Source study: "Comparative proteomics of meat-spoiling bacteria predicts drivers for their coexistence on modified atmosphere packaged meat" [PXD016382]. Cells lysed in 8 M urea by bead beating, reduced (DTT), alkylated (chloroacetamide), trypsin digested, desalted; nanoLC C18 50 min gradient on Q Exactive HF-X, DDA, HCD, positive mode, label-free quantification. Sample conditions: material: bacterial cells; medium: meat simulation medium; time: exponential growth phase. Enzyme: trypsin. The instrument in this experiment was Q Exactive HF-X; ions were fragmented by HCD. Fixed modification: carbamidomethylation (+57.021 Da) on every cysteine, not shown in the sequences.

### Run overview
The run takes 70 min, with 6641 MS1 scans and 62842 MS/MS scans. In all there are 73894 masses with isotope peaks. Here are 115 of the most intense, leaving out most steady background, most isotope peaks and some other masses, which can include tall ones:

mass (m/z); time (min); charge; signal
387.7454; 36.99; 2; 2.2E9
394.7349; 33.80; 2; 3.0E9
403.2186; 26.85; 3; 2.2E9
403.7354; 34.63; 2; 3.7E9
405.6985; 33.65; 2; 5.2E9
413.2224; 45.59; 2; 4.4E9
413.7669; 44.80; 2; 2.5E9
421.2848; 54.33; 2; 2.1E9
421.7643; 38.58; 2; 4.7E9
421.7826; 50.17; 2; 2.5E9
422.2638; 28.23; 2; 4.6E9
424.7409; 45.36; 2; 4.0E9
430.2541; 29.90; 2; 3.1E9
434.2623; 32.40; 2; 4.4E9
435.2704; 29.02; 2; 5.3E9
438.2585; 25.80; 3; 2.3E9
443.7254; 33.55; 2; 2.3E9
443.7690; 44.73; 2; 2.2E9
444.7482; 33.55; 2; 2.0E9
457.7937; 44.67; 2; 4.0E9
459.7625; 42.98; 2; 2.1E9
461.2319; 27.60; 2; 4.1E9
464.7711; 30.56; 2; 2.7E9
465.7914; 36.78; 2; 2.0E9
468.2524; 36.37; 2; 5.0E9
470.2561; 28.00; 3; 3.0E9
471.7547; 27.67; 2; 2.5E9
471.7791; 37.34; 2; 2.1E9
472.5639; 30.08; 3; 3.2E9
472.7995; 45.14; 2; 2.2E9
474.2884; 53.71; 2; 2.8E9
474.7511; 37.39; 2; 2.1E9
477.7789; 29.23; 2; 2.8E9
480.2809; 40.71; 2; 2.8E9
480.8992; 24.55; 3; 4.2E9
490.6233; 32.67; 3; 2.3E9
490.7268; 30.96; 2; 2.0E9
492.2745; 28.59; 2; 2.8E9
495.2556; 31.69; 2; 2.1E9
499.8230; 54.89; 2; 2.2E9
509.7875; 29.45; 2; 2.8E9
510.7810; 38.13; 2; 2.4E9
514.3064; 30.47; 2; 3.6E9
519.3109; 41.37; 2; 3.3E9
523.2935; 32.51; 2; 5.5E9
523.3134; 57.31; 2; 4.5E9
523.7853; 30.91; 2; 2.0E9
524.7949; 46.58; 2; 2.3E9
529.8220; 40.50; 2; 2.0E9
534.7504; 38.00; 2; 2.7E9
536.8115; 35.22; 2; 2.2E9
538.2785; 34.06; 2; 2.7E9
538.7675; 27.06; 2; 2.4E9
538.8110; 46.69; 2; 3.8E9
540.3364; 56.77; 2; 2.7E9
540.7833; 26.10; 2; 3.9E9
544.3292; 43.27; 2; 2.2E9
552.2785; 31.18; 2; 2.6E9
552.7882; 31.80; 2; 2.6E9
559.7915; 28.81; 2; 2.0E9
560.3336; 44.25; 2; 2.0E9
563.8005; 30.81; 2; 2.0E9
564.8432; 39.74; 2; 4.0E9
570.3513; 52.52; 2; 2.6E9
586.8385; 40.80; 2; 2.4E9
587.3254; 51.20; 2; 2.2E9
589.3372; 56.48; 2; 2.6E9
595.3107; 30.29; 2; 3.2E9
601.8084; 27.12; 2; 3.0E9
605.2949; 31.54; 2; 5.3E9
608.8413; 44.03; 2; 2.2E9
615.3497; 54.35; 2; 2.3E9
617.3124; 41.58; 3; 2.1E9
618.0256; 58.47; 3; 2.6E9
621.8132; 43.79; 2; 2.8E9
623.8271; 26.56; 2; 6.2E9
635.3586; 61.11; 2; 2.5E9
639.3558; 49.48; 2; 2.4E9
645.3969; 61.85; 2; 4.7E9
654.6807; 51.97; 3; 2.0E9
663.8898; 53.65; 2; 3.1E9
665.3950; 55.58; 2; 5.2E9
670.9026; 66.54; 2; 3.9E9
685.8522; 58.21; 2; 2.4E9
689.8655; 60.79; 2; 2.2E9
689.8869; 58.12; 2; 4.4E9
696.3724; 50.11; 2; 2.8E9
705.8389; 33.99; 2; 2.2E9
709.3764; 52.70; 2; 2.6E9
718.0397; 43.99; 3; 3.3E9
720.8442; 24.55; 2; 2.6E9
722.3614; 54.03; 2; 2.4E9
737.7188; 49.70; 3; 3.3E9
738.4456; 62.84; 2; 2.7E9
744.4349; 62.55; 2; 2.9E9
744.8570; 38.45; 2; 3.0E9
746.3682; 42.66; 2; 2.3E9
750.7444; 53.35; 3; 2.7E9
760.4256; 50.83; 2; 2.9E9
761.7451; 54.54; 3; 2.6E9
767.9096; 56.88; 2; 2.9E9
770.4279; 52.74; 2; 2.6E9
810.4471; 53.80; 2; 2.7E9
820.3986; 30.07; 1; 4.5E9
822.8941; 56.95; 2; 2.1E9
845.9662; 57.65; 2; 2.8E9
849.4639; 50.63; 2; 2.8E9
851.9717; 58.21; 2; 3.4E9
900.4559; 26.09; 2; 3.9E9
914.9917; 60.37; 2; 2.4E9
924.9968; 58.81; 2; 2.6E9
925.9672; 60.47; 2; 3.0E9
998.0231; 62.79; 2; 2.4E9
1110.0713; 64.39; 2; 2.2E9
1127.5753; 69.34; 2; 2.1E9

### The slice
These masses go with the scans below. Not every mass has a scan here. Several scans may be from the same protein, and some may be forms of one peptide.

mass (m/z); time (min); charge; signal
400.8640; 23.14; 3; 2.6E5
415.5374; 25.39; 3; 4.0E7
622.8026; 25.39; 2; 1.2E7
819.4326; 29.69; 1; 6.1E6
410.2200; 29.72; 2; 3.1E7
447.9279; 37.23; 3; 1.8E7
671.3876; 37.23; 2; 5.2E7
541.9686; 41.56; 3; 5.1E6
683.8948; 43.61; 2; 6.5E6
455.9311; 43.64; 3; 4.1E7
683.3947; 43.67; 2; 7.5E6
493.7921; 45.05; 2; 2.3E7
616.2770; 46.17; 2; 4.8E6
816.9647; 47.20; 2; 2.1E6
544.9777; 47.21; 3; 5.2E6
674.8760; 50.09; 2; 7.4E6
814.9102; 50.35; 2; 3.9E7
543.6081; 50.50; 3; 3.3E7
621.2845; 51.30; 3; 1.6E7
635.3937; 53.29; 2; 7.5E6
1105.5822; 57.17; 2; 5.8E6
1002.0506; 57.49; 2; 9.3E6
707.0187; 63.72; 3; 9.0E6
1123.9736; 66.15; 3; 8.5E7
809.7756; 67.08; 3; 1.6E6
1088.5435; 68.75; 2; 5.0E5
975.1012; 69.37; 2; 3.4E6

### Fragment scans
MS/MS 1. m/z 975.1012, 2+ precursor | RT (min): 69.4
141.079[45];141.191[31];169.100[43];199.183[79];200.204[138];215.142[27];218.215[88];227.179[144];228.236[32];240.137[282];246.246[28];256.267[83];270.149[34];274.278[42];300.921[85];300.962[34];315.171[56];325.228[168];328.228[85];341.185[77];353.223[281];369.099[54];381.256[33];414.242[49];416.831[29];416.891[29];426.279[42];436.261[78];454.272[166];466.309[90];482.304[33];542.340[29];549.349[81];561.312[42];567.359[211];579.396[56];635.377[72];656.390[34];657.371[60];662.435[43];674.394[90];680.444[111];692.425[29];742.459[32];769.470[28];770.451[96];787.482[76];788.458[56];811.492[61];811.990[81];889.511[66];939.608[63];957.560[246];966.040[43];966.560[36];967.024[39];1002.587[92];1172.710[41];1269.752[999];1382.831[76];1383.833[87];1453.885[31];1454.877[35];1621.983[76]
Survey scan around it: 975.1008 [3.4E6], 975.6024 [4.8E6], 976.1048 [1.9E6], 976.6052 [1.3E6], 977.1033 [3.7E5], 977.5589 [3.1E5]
ID: IITPAALPGILTGMILAAGR [probable, 90%]
From: Phosphate transport system permease protein PstA (pstA, A0AAW9JYP8)
Explained peaks: 788.458: y8, 889.511: y9, 1002.587: y10, 1172.710: y12, 1269.752: y13, 635.377: y13^2, 1382.831: y14, 1453.885: y15, 1621.983: y17, 811.492: y17^2, 227.179: b2, 328.228: b3, 567.359: b6, 680.444: b7, 549.349: b6-H2O, 662.435: b7-H2O, 199.183: a2, 240.137: PAA internal, 270.149: TPA internal, 341.185: TPAA internal, 353.223: PAAL internal, 381.256: LPGI internal, 482.304: PGILT internal, 811.990: y17^2 isotope, 1383.833: y14 isotope, 1454.877: y15 isotope

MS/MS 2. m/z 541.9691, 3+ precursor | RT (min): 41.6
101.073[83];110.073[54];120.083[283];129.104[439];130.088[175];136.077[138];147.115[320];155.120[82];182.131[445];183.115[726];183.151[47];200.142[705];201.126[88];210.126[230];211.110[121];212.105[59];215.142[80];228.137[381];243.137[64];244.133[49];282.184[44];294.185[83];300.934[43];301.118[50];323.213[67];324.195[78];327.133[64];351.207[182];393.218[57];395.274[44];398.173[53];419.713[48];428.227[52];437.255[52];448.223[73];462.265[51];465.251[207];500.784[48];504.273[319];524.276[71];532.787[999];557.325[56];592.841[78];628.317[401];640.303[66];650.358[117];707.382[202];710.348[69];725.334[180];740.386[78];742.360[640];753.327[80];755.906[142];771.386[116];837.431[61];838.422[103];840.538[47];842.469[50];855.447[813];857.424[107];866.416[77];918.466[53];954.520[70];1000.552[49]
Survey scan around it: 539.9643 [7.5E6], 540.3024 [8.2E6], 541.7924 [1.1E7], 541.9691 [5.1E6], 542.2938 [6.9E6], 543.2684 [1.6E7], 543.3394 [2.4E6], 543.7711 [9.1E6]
ID: IPNDAIAVRPDLSDK [probable, 90%]
From: Phosphate/phosphite/phosphonate ABC transporter substrate-binding protein (RAK27_02665, A0AAW9JMC6)
Explained peaks: 147.115: y1, 462.265: y4, 1000.552: y9, 500.784: y9^2, 557.325: y10^2, 592.841: y11^2, 650.358: y12^2, 707.382: y13^2, 755.906: y14^2, 504.273: y14^3, 129.104: y1-H2O, 130.088: y1-NH3, 244.133: y2-H2O, 183.151: a2
Apparently also in the isolation window: QVLNYNGFK (2+), giving 228.137: b2, 294.185: y2, 351.207: y3, 465.251: y4, 628.317: y5, 742.360: y6, 855.447: y7, 954.520: y8

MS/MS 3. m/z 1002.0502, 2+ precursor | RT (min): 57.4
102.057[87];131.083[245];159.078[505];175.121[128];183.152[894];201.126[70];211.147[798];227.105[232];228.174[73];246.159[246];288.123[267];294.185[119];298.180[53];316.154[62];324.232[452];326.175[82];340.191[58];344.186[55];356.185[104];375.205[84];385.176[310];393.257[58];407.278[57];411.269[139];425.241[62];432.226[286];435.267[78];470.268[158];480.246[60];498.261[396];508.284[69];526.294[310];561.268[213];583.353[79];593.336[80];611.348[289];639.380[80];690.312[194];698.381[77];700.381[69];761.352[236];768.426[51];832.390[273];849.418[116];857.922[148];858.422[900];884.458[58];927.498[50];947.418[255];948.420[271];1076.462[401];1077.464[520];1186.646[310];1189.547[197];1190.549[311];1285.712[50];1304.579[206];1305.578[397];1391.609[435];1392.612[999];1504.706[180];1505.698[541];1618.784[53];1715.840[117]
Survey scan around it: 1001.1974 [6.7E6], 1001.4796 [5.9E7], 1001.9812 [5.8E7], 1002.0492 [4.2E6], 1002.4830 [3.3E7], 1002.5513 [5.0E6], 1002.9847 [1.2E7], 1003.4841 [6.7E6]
ID: ELTVQFVPTIEANTIEAK [possible, 60%]; SPLIDESQKELIRGFNR selected as M+1 [unlikely, 5%]
The fragments do not clearly separate these candidates.
From: Phosphate/phosphite/phosphonate ABC transporter substrate-binding protein (RAK27_02665, A0AAW9JMC6), if the peptide is right
Explained peaks (best match): 1186.646: y11, 1285.712: y12, 344.186: b3, 201.126: y2-NH3, 858.422: y8-NH3, 326.175: b3-H2O, 425.241: b4-H2O, 102.057: a1

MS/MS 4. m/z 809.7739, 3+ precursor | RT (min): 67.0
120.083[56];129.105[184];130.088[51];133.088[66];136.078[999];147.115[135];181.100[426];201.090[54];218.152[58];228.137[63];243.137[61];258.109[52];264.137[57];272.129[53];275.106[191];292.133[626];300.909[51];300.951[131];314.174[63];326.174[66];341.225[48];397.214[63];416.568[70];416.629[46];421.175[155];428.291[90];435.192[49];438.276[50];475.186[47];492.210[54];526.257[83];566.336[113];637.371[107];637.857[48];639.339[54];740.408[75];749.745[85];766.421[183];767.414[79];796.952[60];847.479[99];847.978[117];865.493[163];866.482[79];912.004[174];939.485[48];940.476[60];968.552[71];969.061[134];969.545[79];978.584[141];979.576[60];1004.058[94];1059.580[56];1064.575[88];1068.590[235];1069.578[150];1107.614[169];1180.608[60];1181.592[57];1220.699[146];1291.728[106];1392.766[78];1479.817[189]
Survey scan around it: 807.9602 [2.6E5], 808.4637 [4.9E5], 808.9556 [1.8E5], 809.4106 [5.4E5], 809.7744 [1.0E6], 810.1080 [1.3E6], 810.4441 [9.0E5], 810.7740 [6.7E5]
ID: YQEALETISTALELVEAGAYKK [confident, 99%]
From: Septation ring formation regulator EzrA (ezrA, A0AAW9JUH8)
Explained peaks: 147.115: y1, 438.276: y3, 566.336: y5, 637.371: y6, 766.421: y7, 865.493: y8, 978.584: y9, 1107.614: y10, 1220.699: y11, 1291.728: y12, 1392.766: y13, 1479.817: y14, 740.408: y14^2, 796.952: y15^2, 847.479: y16^2, 912.004: y17^2, 968.552: y18^2, 1004.058: y19^2, 1068.590: y20^2, 292.133: b2, 421.175: b3, 492.210: b4, 129.105: y1-H2O, 130.088: y1-NH3, 637.857: y12-NH3^2, 1059.580: y20-H2O^2, 275.106: b2-NH3, 475.186: b4-NH3, 264.137: a2, 201.090: EA internal, 243.137: LE internal, 258.109: QE internal, 314.174: EAL internal, 136.078: imm(Y), 847.978: y16^2 isotope, 969.061: y18^2 isotope

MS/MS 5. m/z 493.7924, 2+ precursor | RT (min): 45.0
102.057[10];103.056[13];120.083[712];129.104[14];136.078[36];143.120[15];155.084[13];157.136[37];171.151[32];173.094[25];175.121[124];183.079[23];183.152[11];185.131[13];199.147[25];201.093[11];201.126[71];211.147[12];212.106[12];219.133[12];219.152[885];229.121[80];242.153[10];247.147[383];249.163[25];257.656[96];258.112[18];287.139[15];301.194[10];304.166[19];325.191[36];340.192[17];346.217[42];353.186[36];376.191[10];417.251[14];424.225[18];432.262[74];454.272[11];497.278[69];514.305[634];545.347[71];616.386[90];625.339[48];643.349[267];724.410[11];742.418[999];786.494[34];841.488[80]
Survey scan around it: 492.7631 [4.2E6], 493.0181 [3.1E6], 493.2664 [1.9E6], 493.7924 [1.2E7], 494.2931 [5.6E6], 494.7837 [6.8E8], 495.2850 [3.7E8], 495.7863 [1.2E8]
ID: EAGLALGLSR [probable, 90%]
From: Phosphate transport system permease protein PstA (pstA, A0AAW9JYP8)
Explained peaks: 175.121: y1, 432.262: y4, 545.347: y5, 616.386: y6, 786.494: y8, 201.093: b2, 258.112: b3, 183.079: b2-H2O, 353.186: b4-H2O, 424.225: b5-H2O, 102.057: a1, 173.094: a2
Apparently also in the isolation window: FVVEPLER (2+), giving 247.147: b2, 304.166: y2, 346.217: b3, 417.251: y3, 514.305: y4, 643.349: y5, 742.418: y6, 841.488: y7

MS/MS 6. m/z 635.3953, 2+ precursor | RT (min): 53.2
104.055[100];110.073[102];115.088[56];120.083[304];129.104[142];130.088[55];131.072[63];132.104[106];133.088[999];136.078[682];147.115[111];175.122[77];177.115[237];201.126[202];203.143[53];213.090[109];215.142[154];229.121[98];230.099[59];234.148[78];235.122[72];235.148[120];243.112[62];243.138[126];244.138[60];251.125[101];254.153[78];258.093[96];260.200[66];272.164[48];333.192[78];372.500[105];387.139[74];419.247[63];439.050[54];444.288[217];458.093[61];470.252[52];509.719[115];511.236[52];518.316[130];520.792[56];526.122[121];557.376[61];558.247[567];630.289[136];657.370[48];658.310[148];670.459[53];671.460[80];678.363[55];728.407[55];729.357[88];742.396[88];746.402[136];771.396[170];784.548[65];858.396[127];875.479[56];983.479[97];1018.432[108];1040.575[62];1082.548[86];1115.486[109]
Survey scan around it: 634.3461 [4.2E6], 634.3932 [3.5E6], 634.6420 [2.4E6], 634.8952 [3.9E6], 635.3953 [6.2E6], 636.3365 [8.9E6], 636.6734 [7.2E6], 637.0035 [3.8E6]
ID: none found

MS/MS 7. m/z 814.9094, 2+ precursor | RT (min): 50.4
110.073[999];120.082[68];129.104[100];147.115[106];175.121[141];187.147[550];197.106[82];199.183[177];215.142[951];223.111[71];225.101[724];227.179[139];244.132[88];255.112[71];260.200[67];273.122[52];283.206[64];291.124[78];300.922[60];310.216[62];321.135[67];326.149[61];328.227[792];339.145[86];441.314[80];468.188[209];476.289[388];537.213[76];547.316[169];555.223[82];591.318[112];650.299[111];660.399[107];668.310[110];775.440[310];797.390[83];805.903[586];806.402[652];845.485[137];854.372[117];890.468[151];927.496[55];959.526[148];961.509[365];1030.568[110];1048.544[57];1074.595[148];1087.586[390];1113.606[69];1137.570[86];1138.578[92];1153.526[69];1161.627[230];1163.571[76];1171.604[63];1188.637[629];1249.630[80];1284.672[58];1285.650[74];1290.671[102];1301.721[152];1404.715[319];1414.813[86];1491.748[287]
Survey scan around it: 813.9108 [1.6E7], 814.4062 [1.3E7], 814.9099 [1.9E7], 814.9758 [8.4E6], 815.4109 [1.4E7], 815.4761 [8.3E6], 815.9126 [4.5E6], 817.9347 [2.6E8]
ID: HSNESIADAIDSTLR [confident, 99%]
From: Septation ring formation regulator EzrA (ezrA, A0AAW9JUH8)
Explained peaks: 175.121: y1, 476.289: y4, 591.318: y5, 775.440: y7, 890.468: y8, 961.509: y9, 1074.595: y10, 1161.627: y11, 1290.671: y12, 1404.715: y13, 1491.748: y14, 225.101: b2, 339.145: b3, 468.188: b4, 555.223: b5, 668.310: b6, 854.372: b8, 1153.526: b11, 321.135: b3-H2O, 537.213: b5-H2O, 650.299: b6-H2O, 197.106: a2, 805.903: parent-H2O^2, 806.402: parent-NH3^2, 187.147: TL-CO internal, 215.142: TL internal, 110.073: imm(H)

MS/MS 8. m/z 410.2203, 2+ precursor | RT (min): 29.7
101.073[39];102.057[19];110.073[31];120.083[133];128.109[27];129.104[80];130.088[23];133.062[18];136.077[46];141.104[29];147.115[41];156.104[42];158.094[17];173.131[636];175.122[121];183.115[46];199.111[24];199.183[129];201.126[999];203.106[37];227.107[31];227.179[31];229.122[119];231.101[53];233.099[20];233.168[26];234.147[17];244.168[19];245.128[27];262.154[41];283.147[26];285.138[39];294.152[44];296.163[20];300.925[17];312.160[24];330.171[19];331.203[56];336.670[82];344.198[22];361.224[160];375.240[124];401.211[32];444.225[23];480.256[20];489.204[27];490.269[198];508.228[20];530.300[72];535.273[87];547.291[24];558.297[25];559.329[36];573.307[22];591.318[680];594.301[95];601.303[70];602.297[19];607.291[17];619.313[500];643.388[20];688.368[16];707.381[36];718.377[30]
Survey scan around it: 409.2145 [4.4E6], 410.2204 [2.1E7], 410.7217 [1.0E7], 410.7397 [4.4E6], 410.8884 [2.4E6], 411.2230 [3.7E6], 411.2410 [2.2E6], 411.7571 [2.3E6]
ID: TVEDSLR [probable, 90%]; DITEVSR [unlikely, 10%]
The fragments do not clearly separate these candidates.
From: Phosphate transport system permease protein PstA (pstA, A0AAW9JYP8)
Explained peaks (best match): 175.122: y1, 375.240: y3, 490.269: y4, 619.313: y5, 718.377: y6, 201.126: b2, 330.171: b3, 158.094: y1-NH3, 601.303: y5-H2O, 183.115: b2-H2O, 312.160: b3-H2O, 173.131: a2, 401.211: parent-H2O^2, 229.122: VE internal, 102.057: imm(E)

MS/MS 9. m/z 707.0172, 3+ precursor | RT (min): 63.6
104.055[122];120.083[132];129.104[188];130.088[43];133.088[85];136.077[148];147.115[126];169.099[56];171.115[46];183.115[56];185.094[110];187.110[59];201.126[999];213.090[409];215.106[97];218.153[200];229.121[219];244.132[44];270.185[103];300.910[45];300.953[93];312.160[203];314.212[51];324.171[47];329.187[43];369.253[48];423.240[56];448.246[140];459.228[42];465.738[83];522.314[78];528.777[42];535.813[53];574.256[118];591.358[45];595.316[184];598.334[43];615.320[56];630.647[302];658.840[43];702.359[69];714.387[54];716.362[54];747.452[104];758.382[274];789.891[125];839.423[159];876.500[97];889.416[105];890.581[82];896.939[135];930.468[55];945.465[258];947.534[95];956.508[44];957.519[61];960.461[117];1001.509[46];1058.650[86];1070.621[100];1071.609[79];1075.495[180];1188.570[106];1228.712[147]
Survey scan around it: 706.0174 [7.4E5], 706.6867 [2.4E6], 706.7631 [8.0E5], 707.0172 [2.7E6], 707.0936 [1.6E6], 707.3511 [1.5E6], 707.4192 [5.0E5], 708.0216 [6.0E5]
ID: DLPDVFDKLDAMYFTEAK selected as M+1 [confident, 99%]
From: Phosphate/phosphite/phosphonate ABC transporter substrate-binding protein (RAK27_02665, A0AAW9JMC6)
Explained peaks: 147.115: y1, 218.153: y2, 448.246: y4, 595.316: y5, 758.382: y6, 889.416: y7, 960.461: y8, 1075.495: y9, 1188.570: y10, 658.840: y11^2, 789.891: y13^2, 839.423: y14^2, 896.939: y15^2, 945.465: y16^2, 630.647: y16^3, 229.121: b2, 930.468: b8, 465.738: b8^2, 129.104: y1-H2O, 130.088: y1-NH3, 329.187: y3-H2O, 201.126: a2, 185.094: PD-CO internal, 187.110: DV-CO internal, 213.090: PD internal, 215.106: DV internal, 244.132: DK internal, 312.160: PDV internal, 459.228: PDVF internal, 574.256: PDVFD internal, 702.359: PDVFDK internal, 104.055: imm(M), 120.083: imm(F), 136.077: imm(Y)

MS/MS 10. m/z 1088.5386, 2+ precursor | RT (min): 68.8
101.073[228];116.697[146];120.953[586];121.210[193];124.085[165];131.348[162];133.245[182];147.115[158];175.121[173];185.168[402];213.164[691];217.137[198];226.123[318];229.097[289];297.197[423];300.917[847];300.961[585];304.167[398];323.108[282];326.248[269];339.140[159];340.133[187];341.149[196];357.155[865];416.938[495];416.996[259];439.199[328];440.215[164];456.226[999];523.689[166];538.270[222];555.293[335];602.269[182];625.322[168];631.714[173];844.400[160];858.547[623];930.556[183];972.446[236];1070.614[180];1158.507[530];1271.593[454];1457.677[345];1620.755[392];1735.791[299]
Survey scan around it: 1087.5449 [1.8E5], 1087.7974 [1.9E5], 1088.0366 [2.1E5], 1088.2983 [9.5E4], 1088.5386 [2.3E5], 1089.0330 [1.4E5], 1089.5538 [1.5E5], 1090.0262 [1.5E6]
ID: NNQVVYSVLADFFEETGDK selected as M+1 [confident, 99%]
From: Septation ring formation regulator EzrA (ezrA, A0AAW9JUH8)
Explained peaks: 147.115: y1, 972.446: y8, 1158.507: y10, 1271.593: y11, 1457.677: y13, 1620.755: y14, 229.097: b2, 357.155: b3, 456.226: b4, 555.293: b5, 339.140: b3-H2O, 340.133: b3-NH3, 439.199: b4-NH3, 538.270: b5-NH3, 101.073: imm(Q)

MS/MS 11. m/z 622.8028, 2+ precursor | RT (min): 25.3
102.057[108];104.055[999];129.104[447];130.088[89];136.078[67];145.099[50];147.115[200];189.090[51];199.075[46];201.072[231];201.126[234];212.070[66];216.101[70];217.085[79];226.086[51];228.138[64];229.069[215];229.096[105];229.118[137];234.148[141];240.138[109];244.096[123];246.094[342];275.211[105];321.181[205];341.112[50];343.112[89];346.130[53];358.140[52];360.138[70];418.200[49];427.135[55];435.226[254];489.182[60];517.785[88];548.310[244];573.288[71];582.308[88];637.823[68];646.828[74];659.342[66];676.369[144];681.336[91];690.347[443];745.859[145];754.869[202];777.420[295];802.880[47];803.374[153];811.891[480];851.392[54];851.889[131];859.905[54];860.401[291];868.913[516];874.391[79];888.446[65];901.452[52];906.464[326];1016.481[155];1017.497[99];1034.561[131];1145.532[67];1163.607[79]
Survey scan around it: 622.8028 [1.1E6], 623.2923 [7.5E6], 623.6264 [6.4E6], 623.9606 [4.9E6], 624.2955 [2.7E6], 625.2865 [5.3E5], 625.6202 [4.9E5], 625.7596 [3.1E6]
ID: VEDNYYADKK [probable, 90%]
From: Septation ring formation regulator EzrA (ezrA, A0AAW9JUH8)
Explained peaks: 147.115: y1, 275.211: y2, 901.452: y7, 1016.481: y8, 1145.532: y9, 129.104: y1-H2O, 130.088: y1-NH3, 201.126: a2, 102.057: imm(E), 136.078: imm(Y)

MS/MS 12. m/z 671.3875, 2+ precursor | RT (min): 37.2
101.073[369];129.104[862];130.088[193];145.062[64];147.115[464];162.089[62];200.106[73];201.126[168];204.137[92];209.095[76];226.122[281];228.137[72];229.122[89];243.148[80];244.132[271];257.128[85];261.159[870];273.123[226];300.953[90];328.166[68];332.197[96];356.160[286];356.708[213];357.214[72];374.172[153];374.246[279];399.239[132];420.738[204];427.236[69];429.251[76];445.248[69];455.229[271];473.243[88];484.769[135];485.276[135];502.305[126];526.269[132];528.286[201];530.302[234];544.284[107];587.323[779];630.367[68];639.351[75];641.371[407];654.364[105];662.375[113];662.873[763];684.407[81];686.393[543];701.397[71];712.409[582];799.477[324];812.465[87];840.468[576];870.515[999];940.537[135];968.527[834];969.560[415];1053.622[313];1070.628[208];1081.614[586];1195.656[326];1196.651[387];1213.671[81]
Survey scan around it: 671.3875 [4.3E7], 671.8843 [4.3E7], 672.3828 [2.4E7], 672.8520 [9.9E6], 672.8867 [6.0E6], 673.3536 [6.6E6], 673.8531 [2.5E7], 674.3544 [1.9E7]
ID: RIEELAQQLNK [confident, 99%]
From: Septation ring formation regulator EzrA (ezrA, A0AAW9JUH8)
Explained peaks: 147.115: y1, 261.159: y2, 374.246: y3, 502.305: y4, 630.367: y5, 701.397: y6, 399.239: b3, 528.286: b4, 641.371: b5, 712.409: b6, 356.708: b6^2, 840.468: b7, 420.738: b7^2, 968.527: b8, 484.769: b8^2, 1081.614: b9, 1195.656: b10, 129.104: y1-H2O, 130.088: y1-NH3, 243.148: y2-H2O, 244.132: y2-NH3, 485.276: y4-NH3, 940.537: a8, 1053.622: a9, 662.375: parent-H2O^2, 662.873: parent-NH3^2, 200.106: AQ internal, 228.137: LN internal, 257.128: QQ internal, 328.166: AQQ internal, 101.073: imm(Q), 1196.651: b10 isotope
Apparently also in the isolation window: SGQTVAIVGPTGAGK (2+), giving 145.062: b2, 204.137: y2, 273.123: b3, 332.197: y4, 374.172: b4, 473.243: b5, 530.302: y6, 544.284: b6, 587.323: y7, 686.393: y8, 799.477: y9, 870.515: y10, 1070.628: y12

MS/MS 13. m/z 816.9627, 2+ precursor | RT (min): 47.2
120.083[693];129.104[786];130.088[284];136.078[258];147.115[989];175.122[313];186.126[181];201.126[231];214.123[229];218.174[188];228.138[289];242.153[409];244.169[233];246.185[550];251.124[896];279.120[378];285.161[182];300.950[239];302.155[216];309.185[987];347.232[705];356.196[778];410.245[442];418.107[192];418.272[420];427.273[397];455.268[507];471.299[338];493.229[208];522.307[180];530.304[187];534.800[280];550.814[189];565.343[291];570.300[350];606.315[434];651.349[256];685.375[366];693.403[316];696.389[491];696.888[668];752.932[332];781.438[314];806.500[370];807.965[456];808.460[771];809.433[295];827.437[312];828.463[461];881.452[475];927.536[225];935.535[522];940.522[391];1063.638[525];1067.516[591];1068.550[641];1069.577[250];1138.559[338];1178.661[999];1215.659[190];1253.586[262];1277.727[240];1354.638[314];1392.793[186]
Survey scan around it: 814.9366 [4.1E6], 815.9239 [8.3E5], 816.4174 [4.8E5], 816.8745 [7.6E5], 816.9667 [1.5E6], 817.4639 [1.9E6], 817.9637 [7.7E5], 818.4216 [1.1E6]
ID: AGINVDKEIQFATVK [confident, 99%]
From: Phosphate/phosphite/phosphonate ABC transporter substrate-binding protein (RAK27_02665, A0AAW9JMC6)
Explained peaks: 147.115: y1, 246.185: y2, 347.232: y3, 418.272: y4, 565.343: y5, 693.403: y6, 935.535: y8, 1063.638: y9, 1178.661: y10, 1277.727: y11, 696.389: y12^2, 752.932: y13^2, 781.438: y14^2, 242.153: b3, 356.196: b4, 455.268: b5, 570.300: b6, 827.437: b8, 940.522: b9, 534.800: b10^2, 1215.659: b11, 129.104: y1-H2O, 130.088: y1-NH3, 809.433: b8-H2O, 685.375: b13-H2O^2, 427.273: a5, 807.965: parent-H2O^2, 285.161: GIN internal, 120.083: imm(F), 696.888: y12^2 isotope, 808.460: parent-H2O^2 isotope

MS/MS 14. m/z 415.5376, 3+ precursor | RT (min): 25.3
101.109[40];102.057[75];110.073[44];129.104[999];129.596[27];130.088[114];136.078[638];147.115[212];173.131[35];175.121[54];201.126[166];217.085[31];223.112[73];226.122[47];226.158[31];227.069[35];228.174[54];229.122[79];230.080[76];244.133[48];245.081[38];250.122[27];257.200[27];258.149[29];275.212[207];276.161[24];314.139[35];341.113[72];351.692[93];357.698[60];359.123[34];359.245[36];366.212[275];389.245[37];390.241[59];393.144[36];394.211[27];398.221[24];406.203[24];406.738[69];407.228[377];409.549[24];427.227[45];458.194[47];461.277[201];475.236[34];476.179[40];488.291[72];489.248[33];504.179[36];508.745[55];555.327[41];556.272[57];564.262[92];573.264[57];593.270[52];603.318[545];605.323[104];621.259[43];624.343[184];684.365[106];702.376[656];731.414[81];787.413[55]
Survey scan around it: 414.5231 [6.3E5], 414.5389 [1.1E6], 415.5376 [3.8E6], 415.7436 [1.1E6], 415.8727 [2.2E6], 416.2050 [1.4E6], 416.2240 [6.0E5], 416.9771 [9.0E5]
ID: VEDNYYADKK [confident, 99%]
From: Septation ring formation regulator EzrA (ezrA, A0AAW9JUH8)
Explained peaks: 147.115: y1, 275.212: y2, 390.241: y3, 461.277: y4, 624.343: y5, 787.413: y6, 394.211: y6^2, 508.745: y8^2, 573.264: y9^2, 229.122: b2, 458.194: b4, 621.259: b5, 129.104: y1-H2O, 130.088: y1-NH3, 257.200: y2-H2O, 129.596: y2-NH3^2, 564.262: y9-H2O^2, 201.126: a2, 341.113: EDN-H2O internal, 359.123: EDN internal, 393.144: DNY internal, 101.109: imm(K), 102.057: imm(E), 136.078: imm(Y)

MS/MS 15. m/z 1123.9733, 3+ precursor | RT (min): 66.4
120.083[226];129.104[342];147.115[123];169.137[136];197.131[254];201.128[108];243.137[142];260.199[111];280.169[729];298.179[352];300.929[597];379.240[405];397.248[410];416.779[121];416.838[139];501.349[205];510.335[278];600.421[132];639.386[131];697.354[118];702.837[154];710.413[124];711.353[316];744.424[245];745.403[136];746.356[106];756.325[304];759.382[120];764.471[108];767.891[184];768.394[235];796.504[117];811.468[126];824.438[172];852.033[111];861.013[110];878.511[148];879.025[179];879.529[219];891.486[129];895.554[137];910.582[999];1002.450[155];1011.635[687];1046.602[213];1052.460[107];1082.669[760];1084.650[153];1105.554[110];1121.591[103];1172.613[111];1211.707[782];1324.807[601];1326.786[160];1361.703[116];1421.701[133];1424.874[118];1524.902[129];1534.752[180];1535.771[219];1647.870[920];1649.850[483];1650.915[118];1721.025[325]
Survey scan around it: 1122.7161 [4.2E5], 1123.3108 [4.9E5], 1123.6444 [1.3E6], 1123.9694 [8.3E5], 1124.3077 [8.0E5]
ID: unknown

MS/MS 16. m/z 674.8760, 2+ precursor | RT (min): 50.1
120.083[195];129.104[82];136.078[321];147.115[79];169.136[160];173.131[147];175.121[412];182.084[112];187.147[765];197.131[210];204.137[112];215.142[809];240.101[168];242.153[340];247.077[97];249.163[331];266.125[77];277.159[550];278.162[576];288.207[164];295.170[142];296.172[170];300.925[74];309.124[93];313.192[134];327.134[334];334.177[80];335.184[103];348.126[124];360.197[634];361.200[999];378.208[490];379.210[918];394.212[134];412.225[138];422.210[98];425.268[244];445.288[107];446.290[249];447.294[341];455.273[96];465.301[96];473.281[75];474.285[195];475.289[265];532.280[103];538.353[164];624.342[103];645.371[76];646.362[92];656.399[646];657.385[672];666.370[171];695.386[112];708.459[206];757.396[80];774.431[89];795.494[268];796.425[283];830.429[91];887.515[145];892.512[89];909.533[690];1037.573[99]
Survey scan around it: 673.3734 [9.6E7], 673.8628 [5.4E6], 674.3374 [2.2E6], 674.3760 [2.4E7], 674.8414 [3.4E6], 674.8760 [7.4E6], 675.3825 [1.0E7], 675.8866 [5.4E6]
ID: (pyro)-QQSINSGLLHLR [probable, 90%]
From: Septation ring formation regulator EzrA (ezrA, A0AAW9JUH8)
Explained peaks: 175.121: y1, 288.207: y2, 425.268: y3, 538.353: y4, 708.459: y6, 795.494: y7, 909.533: y8, 455.273: y8^2, 240.101: b2, 327.134: b3, 892.512: y8-NH3, 309.124: b3-H2O, 422.210: b4-H2O, 666.370: parent-NH3^2

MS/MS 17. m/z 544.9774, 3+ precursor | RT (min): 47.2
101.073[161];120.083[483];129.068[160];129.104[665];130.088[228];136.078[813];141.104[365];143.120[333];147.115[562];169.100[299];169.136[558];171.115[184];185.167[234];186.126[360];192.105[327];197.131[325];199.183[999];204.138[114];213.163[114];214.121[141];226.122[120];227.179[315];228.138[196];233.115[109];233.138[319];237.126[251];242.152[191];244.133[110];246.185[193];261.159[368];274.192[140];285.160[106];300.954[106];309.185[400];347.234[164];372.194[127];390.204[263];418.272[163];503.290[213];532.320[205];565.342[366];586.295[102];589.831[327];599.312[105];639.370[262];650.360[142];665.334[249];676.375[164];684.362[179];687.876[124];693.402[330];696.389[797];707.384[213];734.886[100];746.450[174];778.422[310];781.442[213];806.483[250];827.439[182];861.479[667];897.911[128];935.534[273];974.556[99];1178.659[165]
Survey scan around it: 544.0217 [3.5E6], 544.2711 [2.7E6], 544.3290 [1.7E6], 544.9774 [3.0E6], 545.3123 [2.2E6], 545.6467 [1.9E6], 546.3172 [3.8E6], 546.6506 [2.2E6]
The same neutral mass as scan 13, in a different charge state and at about the same time. The peaks in common include scan 13's y3, y4, y5, y6, y8, y10, y12^2 and y14^2.
ID: AGINVDKEIQFATVK [confident, 99%]
From: Phosphate/phosphite/phosphonate ABC transporter substrate-binding protein (RAK27_02665, A0AAW9JMC6)
Explained peaks: 147.115: y1, 246.185: y2, 347.234: y3, 418.272: y4, 565.342: y5, 693.402: y6, 806.483: y7, 935.534: y8, 532.320: y9^2, 1178.659: y10, 589.831: y10^2, 639.370: y11^2, 696.389: y12^2, 781.442: y14^2, 129.068: b2, 242.152: b3, 827.439: b8, 129.104: y1-H2O, 130.088: y1-NH3, 676.375: y6-NH3, 687.876: y12-NH3^2, 101.073: a2, 285.160: GIN internal, 120.083: imm(F)

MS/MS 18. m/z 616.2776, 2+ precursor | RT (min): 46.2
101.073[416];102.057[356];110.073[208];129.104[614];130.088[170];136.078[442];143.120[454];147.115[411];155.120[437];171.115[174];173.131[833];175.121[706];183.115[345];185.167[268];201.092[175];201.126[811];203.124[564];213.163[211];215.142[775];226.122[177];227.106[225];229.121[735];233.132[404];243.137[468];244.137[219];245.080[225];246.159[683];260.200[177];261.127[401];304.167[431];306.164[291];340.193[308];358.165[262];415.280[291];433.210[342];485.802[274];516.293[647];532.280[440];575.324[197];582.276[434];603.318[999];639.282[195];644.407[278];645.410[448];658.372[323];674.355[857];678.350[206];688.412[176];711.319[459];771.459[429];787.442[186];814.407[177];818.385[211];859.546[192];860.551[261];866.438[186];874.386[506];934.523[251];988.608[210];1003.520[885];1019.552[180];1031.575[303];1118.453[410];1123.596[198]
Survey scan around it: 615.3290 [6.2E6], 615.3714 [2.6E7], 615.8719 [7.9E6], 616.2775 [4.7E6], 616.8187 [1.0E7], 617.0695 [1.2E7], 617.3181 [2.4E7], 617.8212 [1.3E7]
ID: LDEYEFEMR [confident, 99%]
From: Septation ring formation regulator EzrA (ezrA, A0AAW9JUH8)
Explained peaks: 175.121: y1, 306.164: y2, 582.276: y4, 711.319: y5, 874.386: y6, 1118.453: y8, 229.121: b2, 358.165: b3, 201.126: a2, 102.057: imm(E), 136.078: imm(Y)
Apparently also in the isolation window: ENKDYTILADKEEQIAAVEER (4+), giving 304.167: y2, 433.210: y3, 532.280: y4, 603.318: y5, 674.355: y6, 787.442: y7

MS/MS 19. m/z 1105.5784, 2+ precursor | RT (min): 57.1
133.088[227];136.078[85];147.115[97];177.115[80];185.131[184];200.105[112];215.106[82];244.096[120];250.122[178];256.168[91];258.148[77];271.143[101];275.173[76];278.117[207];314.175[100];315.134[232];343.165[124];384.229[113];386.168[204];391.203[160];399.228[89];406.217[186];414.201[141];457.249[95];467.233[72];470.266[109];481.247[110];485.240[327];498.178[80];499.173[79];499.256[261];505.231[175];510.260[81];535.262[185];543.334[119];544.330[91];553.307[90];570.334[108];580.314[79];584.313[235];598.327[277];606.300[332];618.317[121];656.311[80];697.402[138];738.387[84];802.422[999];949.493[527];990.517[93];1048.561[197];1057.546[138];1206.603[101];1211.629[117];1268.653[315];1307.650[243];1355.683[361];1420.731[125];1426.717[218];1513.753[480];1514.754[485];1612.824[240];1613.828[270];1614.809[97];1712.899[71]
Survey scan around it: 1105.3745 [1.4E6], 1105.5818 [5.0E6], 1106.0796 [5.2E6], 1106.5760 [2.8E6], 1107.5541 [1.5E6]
ID: IAAQDVVSASGYVFPVAEMQK [confident, 99%]
From: Phosphate/phosphite/phosphonate ABC transporter substrate-binding protein (RAK27_02665, A0AAW9JMC6)
Explained peaks: 147.115: y1, 275.173: y2, 406.217: y3, 535.262: y4, 606.300: y5, 802.422: y7, 949.493: y8, 1048.561: y9, 1211.629: y10, 1268.653: y11, 1355.683: y12, 1426.717: y13, 1513.753: y14, 1612.824: y15, 185.131: b2, 256.168: b3, 384.229: b4, 499.256: b5, 598.327: b6, 697.402: b7, 258.148: y2-NH3, 481.247: b5-H2O, 580.314: b6-H2O, 570.334: a6, 200.105: AQ internal, 215.106: DV internal, 244.096: QD internal, 271.143: AAQ internal, 314.175: DVV internal, 315.134: AQD internal, 343.165: QDV internal, 386.168: AAQD internal, 414.201: AQDV internal, 467.233: GYVF internal, 656.311: PVAEMQ internal, 136.078: imm(Y), 1514.754: y14 isotope, 1613.828: y15 isotope
Apparently also in the isolation window: NYLGQTLITTDGTTLLGADDK (2+), giving 278.117: b2, 391.203: b3, 505.231: y5, 618.317: y6, 990.517: y10, 1206.603: y12, 1307.650: y13, 1420.731: y14

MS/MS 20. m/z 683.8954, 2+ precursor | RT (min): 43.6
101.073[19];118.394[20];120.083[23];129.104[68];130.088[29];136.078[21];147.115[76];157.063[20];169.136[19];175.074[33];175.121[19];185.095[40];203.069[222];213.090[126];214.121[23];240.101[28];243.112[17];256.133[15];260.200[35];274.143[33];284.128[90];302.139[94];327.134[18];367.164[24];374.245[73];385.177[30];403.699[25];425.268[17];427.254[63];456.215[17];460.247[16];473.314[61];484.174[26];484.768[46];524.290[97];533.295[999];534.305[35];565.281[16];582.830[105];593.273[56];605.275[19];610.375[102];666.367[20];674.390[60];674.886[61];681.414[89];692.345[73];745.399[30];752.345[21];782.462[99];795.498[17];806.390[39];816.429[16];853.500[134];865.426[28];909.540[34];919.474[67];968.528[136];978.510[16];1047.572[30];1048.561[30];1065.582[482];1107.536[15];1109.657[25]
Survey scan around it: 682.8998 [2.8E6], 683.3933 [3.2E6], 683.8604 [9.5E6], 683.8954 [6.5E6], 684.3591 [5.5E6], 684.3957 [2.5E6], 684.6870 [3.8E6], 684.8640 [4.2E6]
ID: QQSINSGLLHLR selected as M+1 [possible, 60%]
From: Septation ring formation regulator EzrA (ezrA, A0AAW9JUH8), if the peptide is right
Explained peaks: 175.121: y1, 425.268: y3, 795.498: y7, 909.540: y8, 1109.657: y10, 240.101: b2-NH3, 327.134: b3-NH3, 101.073: a1, 674.390: parent-H2O^2, 674.886: parent-NH3^2

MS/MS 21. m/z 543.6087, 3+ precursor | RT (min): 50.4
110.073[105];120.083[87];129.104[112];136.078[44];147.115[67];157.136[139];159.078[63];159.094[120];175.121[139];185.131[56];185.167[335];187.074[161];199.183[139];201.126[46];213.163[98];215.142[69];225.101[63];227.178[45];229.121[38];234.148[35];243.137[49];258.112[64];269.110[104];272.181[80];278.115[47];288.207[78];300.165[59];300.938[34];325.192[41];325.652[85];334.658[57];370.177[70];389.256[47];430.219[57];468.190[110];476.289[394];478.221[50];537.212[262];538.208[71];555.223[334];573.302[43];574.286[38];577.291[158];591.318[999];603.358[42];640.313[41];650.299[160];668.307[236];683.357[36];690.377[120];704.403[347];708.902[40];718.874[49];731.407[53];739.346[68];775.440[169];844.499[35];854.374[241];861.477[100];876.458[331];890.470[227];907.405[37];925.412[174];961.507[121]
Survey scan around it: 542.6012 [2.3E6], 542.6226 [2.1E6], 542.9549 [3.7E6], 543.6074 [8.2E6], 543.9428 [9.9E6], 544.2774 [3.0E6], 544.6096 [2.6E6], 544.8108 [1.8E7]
The same neutral mass as scan 7, in a different charge state and at about the same time. Recurring here: scan 7's b6, b8, y1, y4, y5, y7, y8 and y9.
ID: HSNESIADAIDSTLR [confident, 99%]
From: Septation ring formation regulator EzrA (ezrA, A0AAW9JUH8)
Explained peaks: 175.121: y1, 288.207: y2, 389.256: y3, 476.289: y4, 591.318: y5, 704.403: y6, 775.440: y7, 890.470: y8, 961.507: y9, 225.101: b2, 468.190: b4, 555.223: b5, 278.115: b5^2, 668.307: b6, 334.658: b6^2, 739.346: b7, 370.177: b7^2, 854.374: b8, 925.412: b9, 573.302: y5-H2O, 574.286: y5-NH3, 537.212: b5-H2O, 269.110: b5-H2O^2, 650.299: b6-H2O, 325.652: b6-H2O^2, 907.405: b9-H2O, 640.313: a6, 157.136: IA-CO internal, 159.078: AD-CO internal, 185.131: IA internal, 187.074: AD internal, 201.126: SI internal, 215.142: TL internal, 229.121: ID internal, 258.112: ADA internal, 110.073: imm(H)

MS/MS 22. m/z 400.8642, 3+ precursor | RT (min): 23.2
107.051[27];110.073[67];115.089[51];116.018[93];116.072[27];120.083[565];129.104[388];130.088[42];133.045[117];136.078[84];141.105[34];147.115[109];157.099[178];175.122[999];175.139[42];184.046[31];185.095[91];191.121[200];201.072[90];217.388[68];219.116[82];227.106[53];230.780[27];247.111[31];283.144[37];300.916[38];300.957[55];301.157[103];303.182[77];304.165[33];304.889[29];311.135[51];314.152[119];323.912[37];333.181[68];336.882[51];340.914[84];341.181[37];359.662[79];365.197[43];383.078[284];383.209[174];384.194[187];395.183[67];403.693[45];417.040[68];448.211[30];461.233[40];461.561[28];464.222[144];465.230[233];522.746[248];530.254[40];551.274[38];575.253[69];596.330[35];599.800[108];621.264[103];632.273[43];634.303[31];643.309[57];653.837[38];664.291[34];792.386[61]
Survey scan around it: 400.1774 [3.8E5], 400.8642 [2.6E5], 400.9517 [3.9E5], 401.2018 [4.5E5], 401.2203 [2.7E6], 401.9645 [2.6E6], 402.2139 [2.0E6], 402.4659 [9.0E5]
ID: not identified

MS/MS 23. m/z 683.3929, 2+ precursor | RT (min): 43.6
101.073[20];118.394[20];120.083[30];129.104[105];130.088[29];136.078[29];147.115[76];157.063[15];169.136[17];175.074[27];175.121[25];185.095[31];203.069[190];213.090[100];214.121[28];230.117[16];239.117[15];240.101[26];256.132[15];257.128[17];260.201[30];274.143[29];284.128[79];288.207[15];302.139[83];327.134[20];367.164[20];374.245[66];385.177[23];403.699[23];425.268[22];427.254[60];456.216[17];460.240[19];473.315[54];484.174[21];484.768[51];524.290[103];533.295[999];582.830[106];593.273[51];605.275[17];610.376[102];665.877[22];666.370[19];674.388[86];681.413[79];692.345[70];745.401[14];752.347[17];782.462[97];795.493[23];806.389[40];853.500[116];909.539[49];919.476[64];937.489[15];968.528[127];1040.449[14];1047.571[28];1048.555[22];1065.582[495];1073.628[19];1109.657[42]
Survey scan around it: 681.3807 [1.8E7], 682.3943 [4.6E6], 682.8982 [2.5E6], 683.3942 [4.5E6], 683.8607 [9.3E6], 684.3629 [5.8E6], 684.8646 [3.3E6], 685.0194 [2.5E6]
Against scan 16, the neutral mass is about 17.03 Da heavier. Shared peaks include scan 16's y1, y2, y3, y7 and y8. Shifted by that mass: that scan's b2 to 257.128.
ID: QQSINSGLLHLR [probable, 90%]
From: Septation ring formation regulator EzrA (ezrA, A0AAW9JUH8)
Explained peaks: 175.121: y1, 288.207: y2, 425.268: y3, 795.493: y7, 909.539: y8, 1109.657: y10, 257.128: b2, 239.117: b2-H2O, 240.101: b2-NH3, 327.134: b3-NH3, 101.073: a1, 674.388: parent-H2O^2

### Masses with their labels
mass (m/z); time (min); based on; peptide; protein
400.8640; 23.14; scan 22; no label; -
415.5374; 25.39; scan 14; VEDNYYADKK; ezrA
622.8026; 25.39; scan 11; VEDNYYADKK; ezrA
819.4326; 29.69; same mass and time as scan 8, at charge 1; TVEDSLR; pstA
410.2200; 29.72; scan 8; TVEDSLR; pstA
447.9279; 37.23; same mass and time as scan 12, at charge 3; RIEELAQQLNK; ezrA
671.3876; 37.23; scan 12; RIEELAQQLNK; ezrA
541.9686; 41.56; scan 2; IPNDAIAVRPDLSDK; Phosphate/phosphite/phosphonate ABC transporter substrate-binding protein (A0AAW9JMC6)
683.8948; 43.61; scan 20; QQSINSGLLHLR selected as M+1 (uncertain); ezrA, if the peptide is right
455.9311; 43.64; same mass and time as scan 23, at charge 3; QQSINSGLLHLR; ezrA
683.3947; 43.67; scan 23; QQSINSGLLHLR; ezrA
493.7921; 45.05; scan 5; EAGLALGLSR; pstA
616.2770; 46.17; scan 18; LDEYEFEMR; ezrA
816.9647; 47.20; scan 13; AGINVDKEIQFATVK; Phosphate/phosphite/phosphonate ABC transporter substrate-binding protein (A0AAW9JMC6)
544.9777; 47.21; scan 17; AGINVDKEIQFATVK; Phosphate/phosphite/phosphonate ABC transporter substrate-binding protein (A0AAW9JMC6)
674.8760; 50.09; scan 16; (pyro)-QQSINSGLLHLR; ezrA
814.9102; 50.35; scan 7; HSNESIADAIDSTLR; ezrA
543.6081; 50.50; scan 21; HSNESIADAIDSTLR; ezrA
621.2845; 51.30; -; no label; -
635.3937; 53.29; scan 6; no label; -
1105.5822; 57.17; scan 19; IAAQDVVSASGYVFPVAEMQK; Phosphate/phosphite/phosphonate ABC transporter substrate-binding protein (A0AAW9JMC6)
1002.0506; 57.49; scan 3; ELTVQFVPTIEANTIEAK (uncertain); Phosphate/phosphite/phosphonate ABC transporter substrate-binding protein (A0AAW9JMC6), if the peptide is right
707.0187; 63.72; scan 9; DLPDVFDKLDAMYFTEAK selected as M+1; Phosphate/phosphite/phosphonate ABC transporter substrate-binding protein (A0AAW9JMC6)
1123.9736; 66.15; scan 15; no label; -
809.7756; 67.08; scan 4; YQEALETISTALELVEAGAYKK; ezrA
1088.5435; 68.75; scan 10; NNQVVYSVLADFFEETGDK selected as M+1; ezrA
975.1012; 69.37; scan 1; IITPAALPGILTGMILAAGR; pstA

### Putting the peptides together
- Scans 1, 5 and 8: 3 peptides of Phosphate transport system permease protein PstA (pstA, A0AAW9JYP8). These scans cover residues 151-157, 165-174 and 181-200 of its 294 residues.
- Scans 2, 9, 13, 17 and 19: 4 peptides of Phosphate/phosphite/phosphonate ABC transporter substrate-binding protein (RAK27_02665, A0AAW9JMC6). These scans cover residues 161-196 and 226-258 of its 309 residues. Scan 3 may belong here too.
- Scans 4, 7, 10, 11, 12, 14, 16, 18, 21 and 23: 7 peptides of Septation ring formation regulator EzrA (ezrA, A0AAW9JUH8). These scans cover residues 374-392, 400-411, 421-429, 457-467, 515-529 and 537-568 of its 571 residues. Scan 20 may belong here too.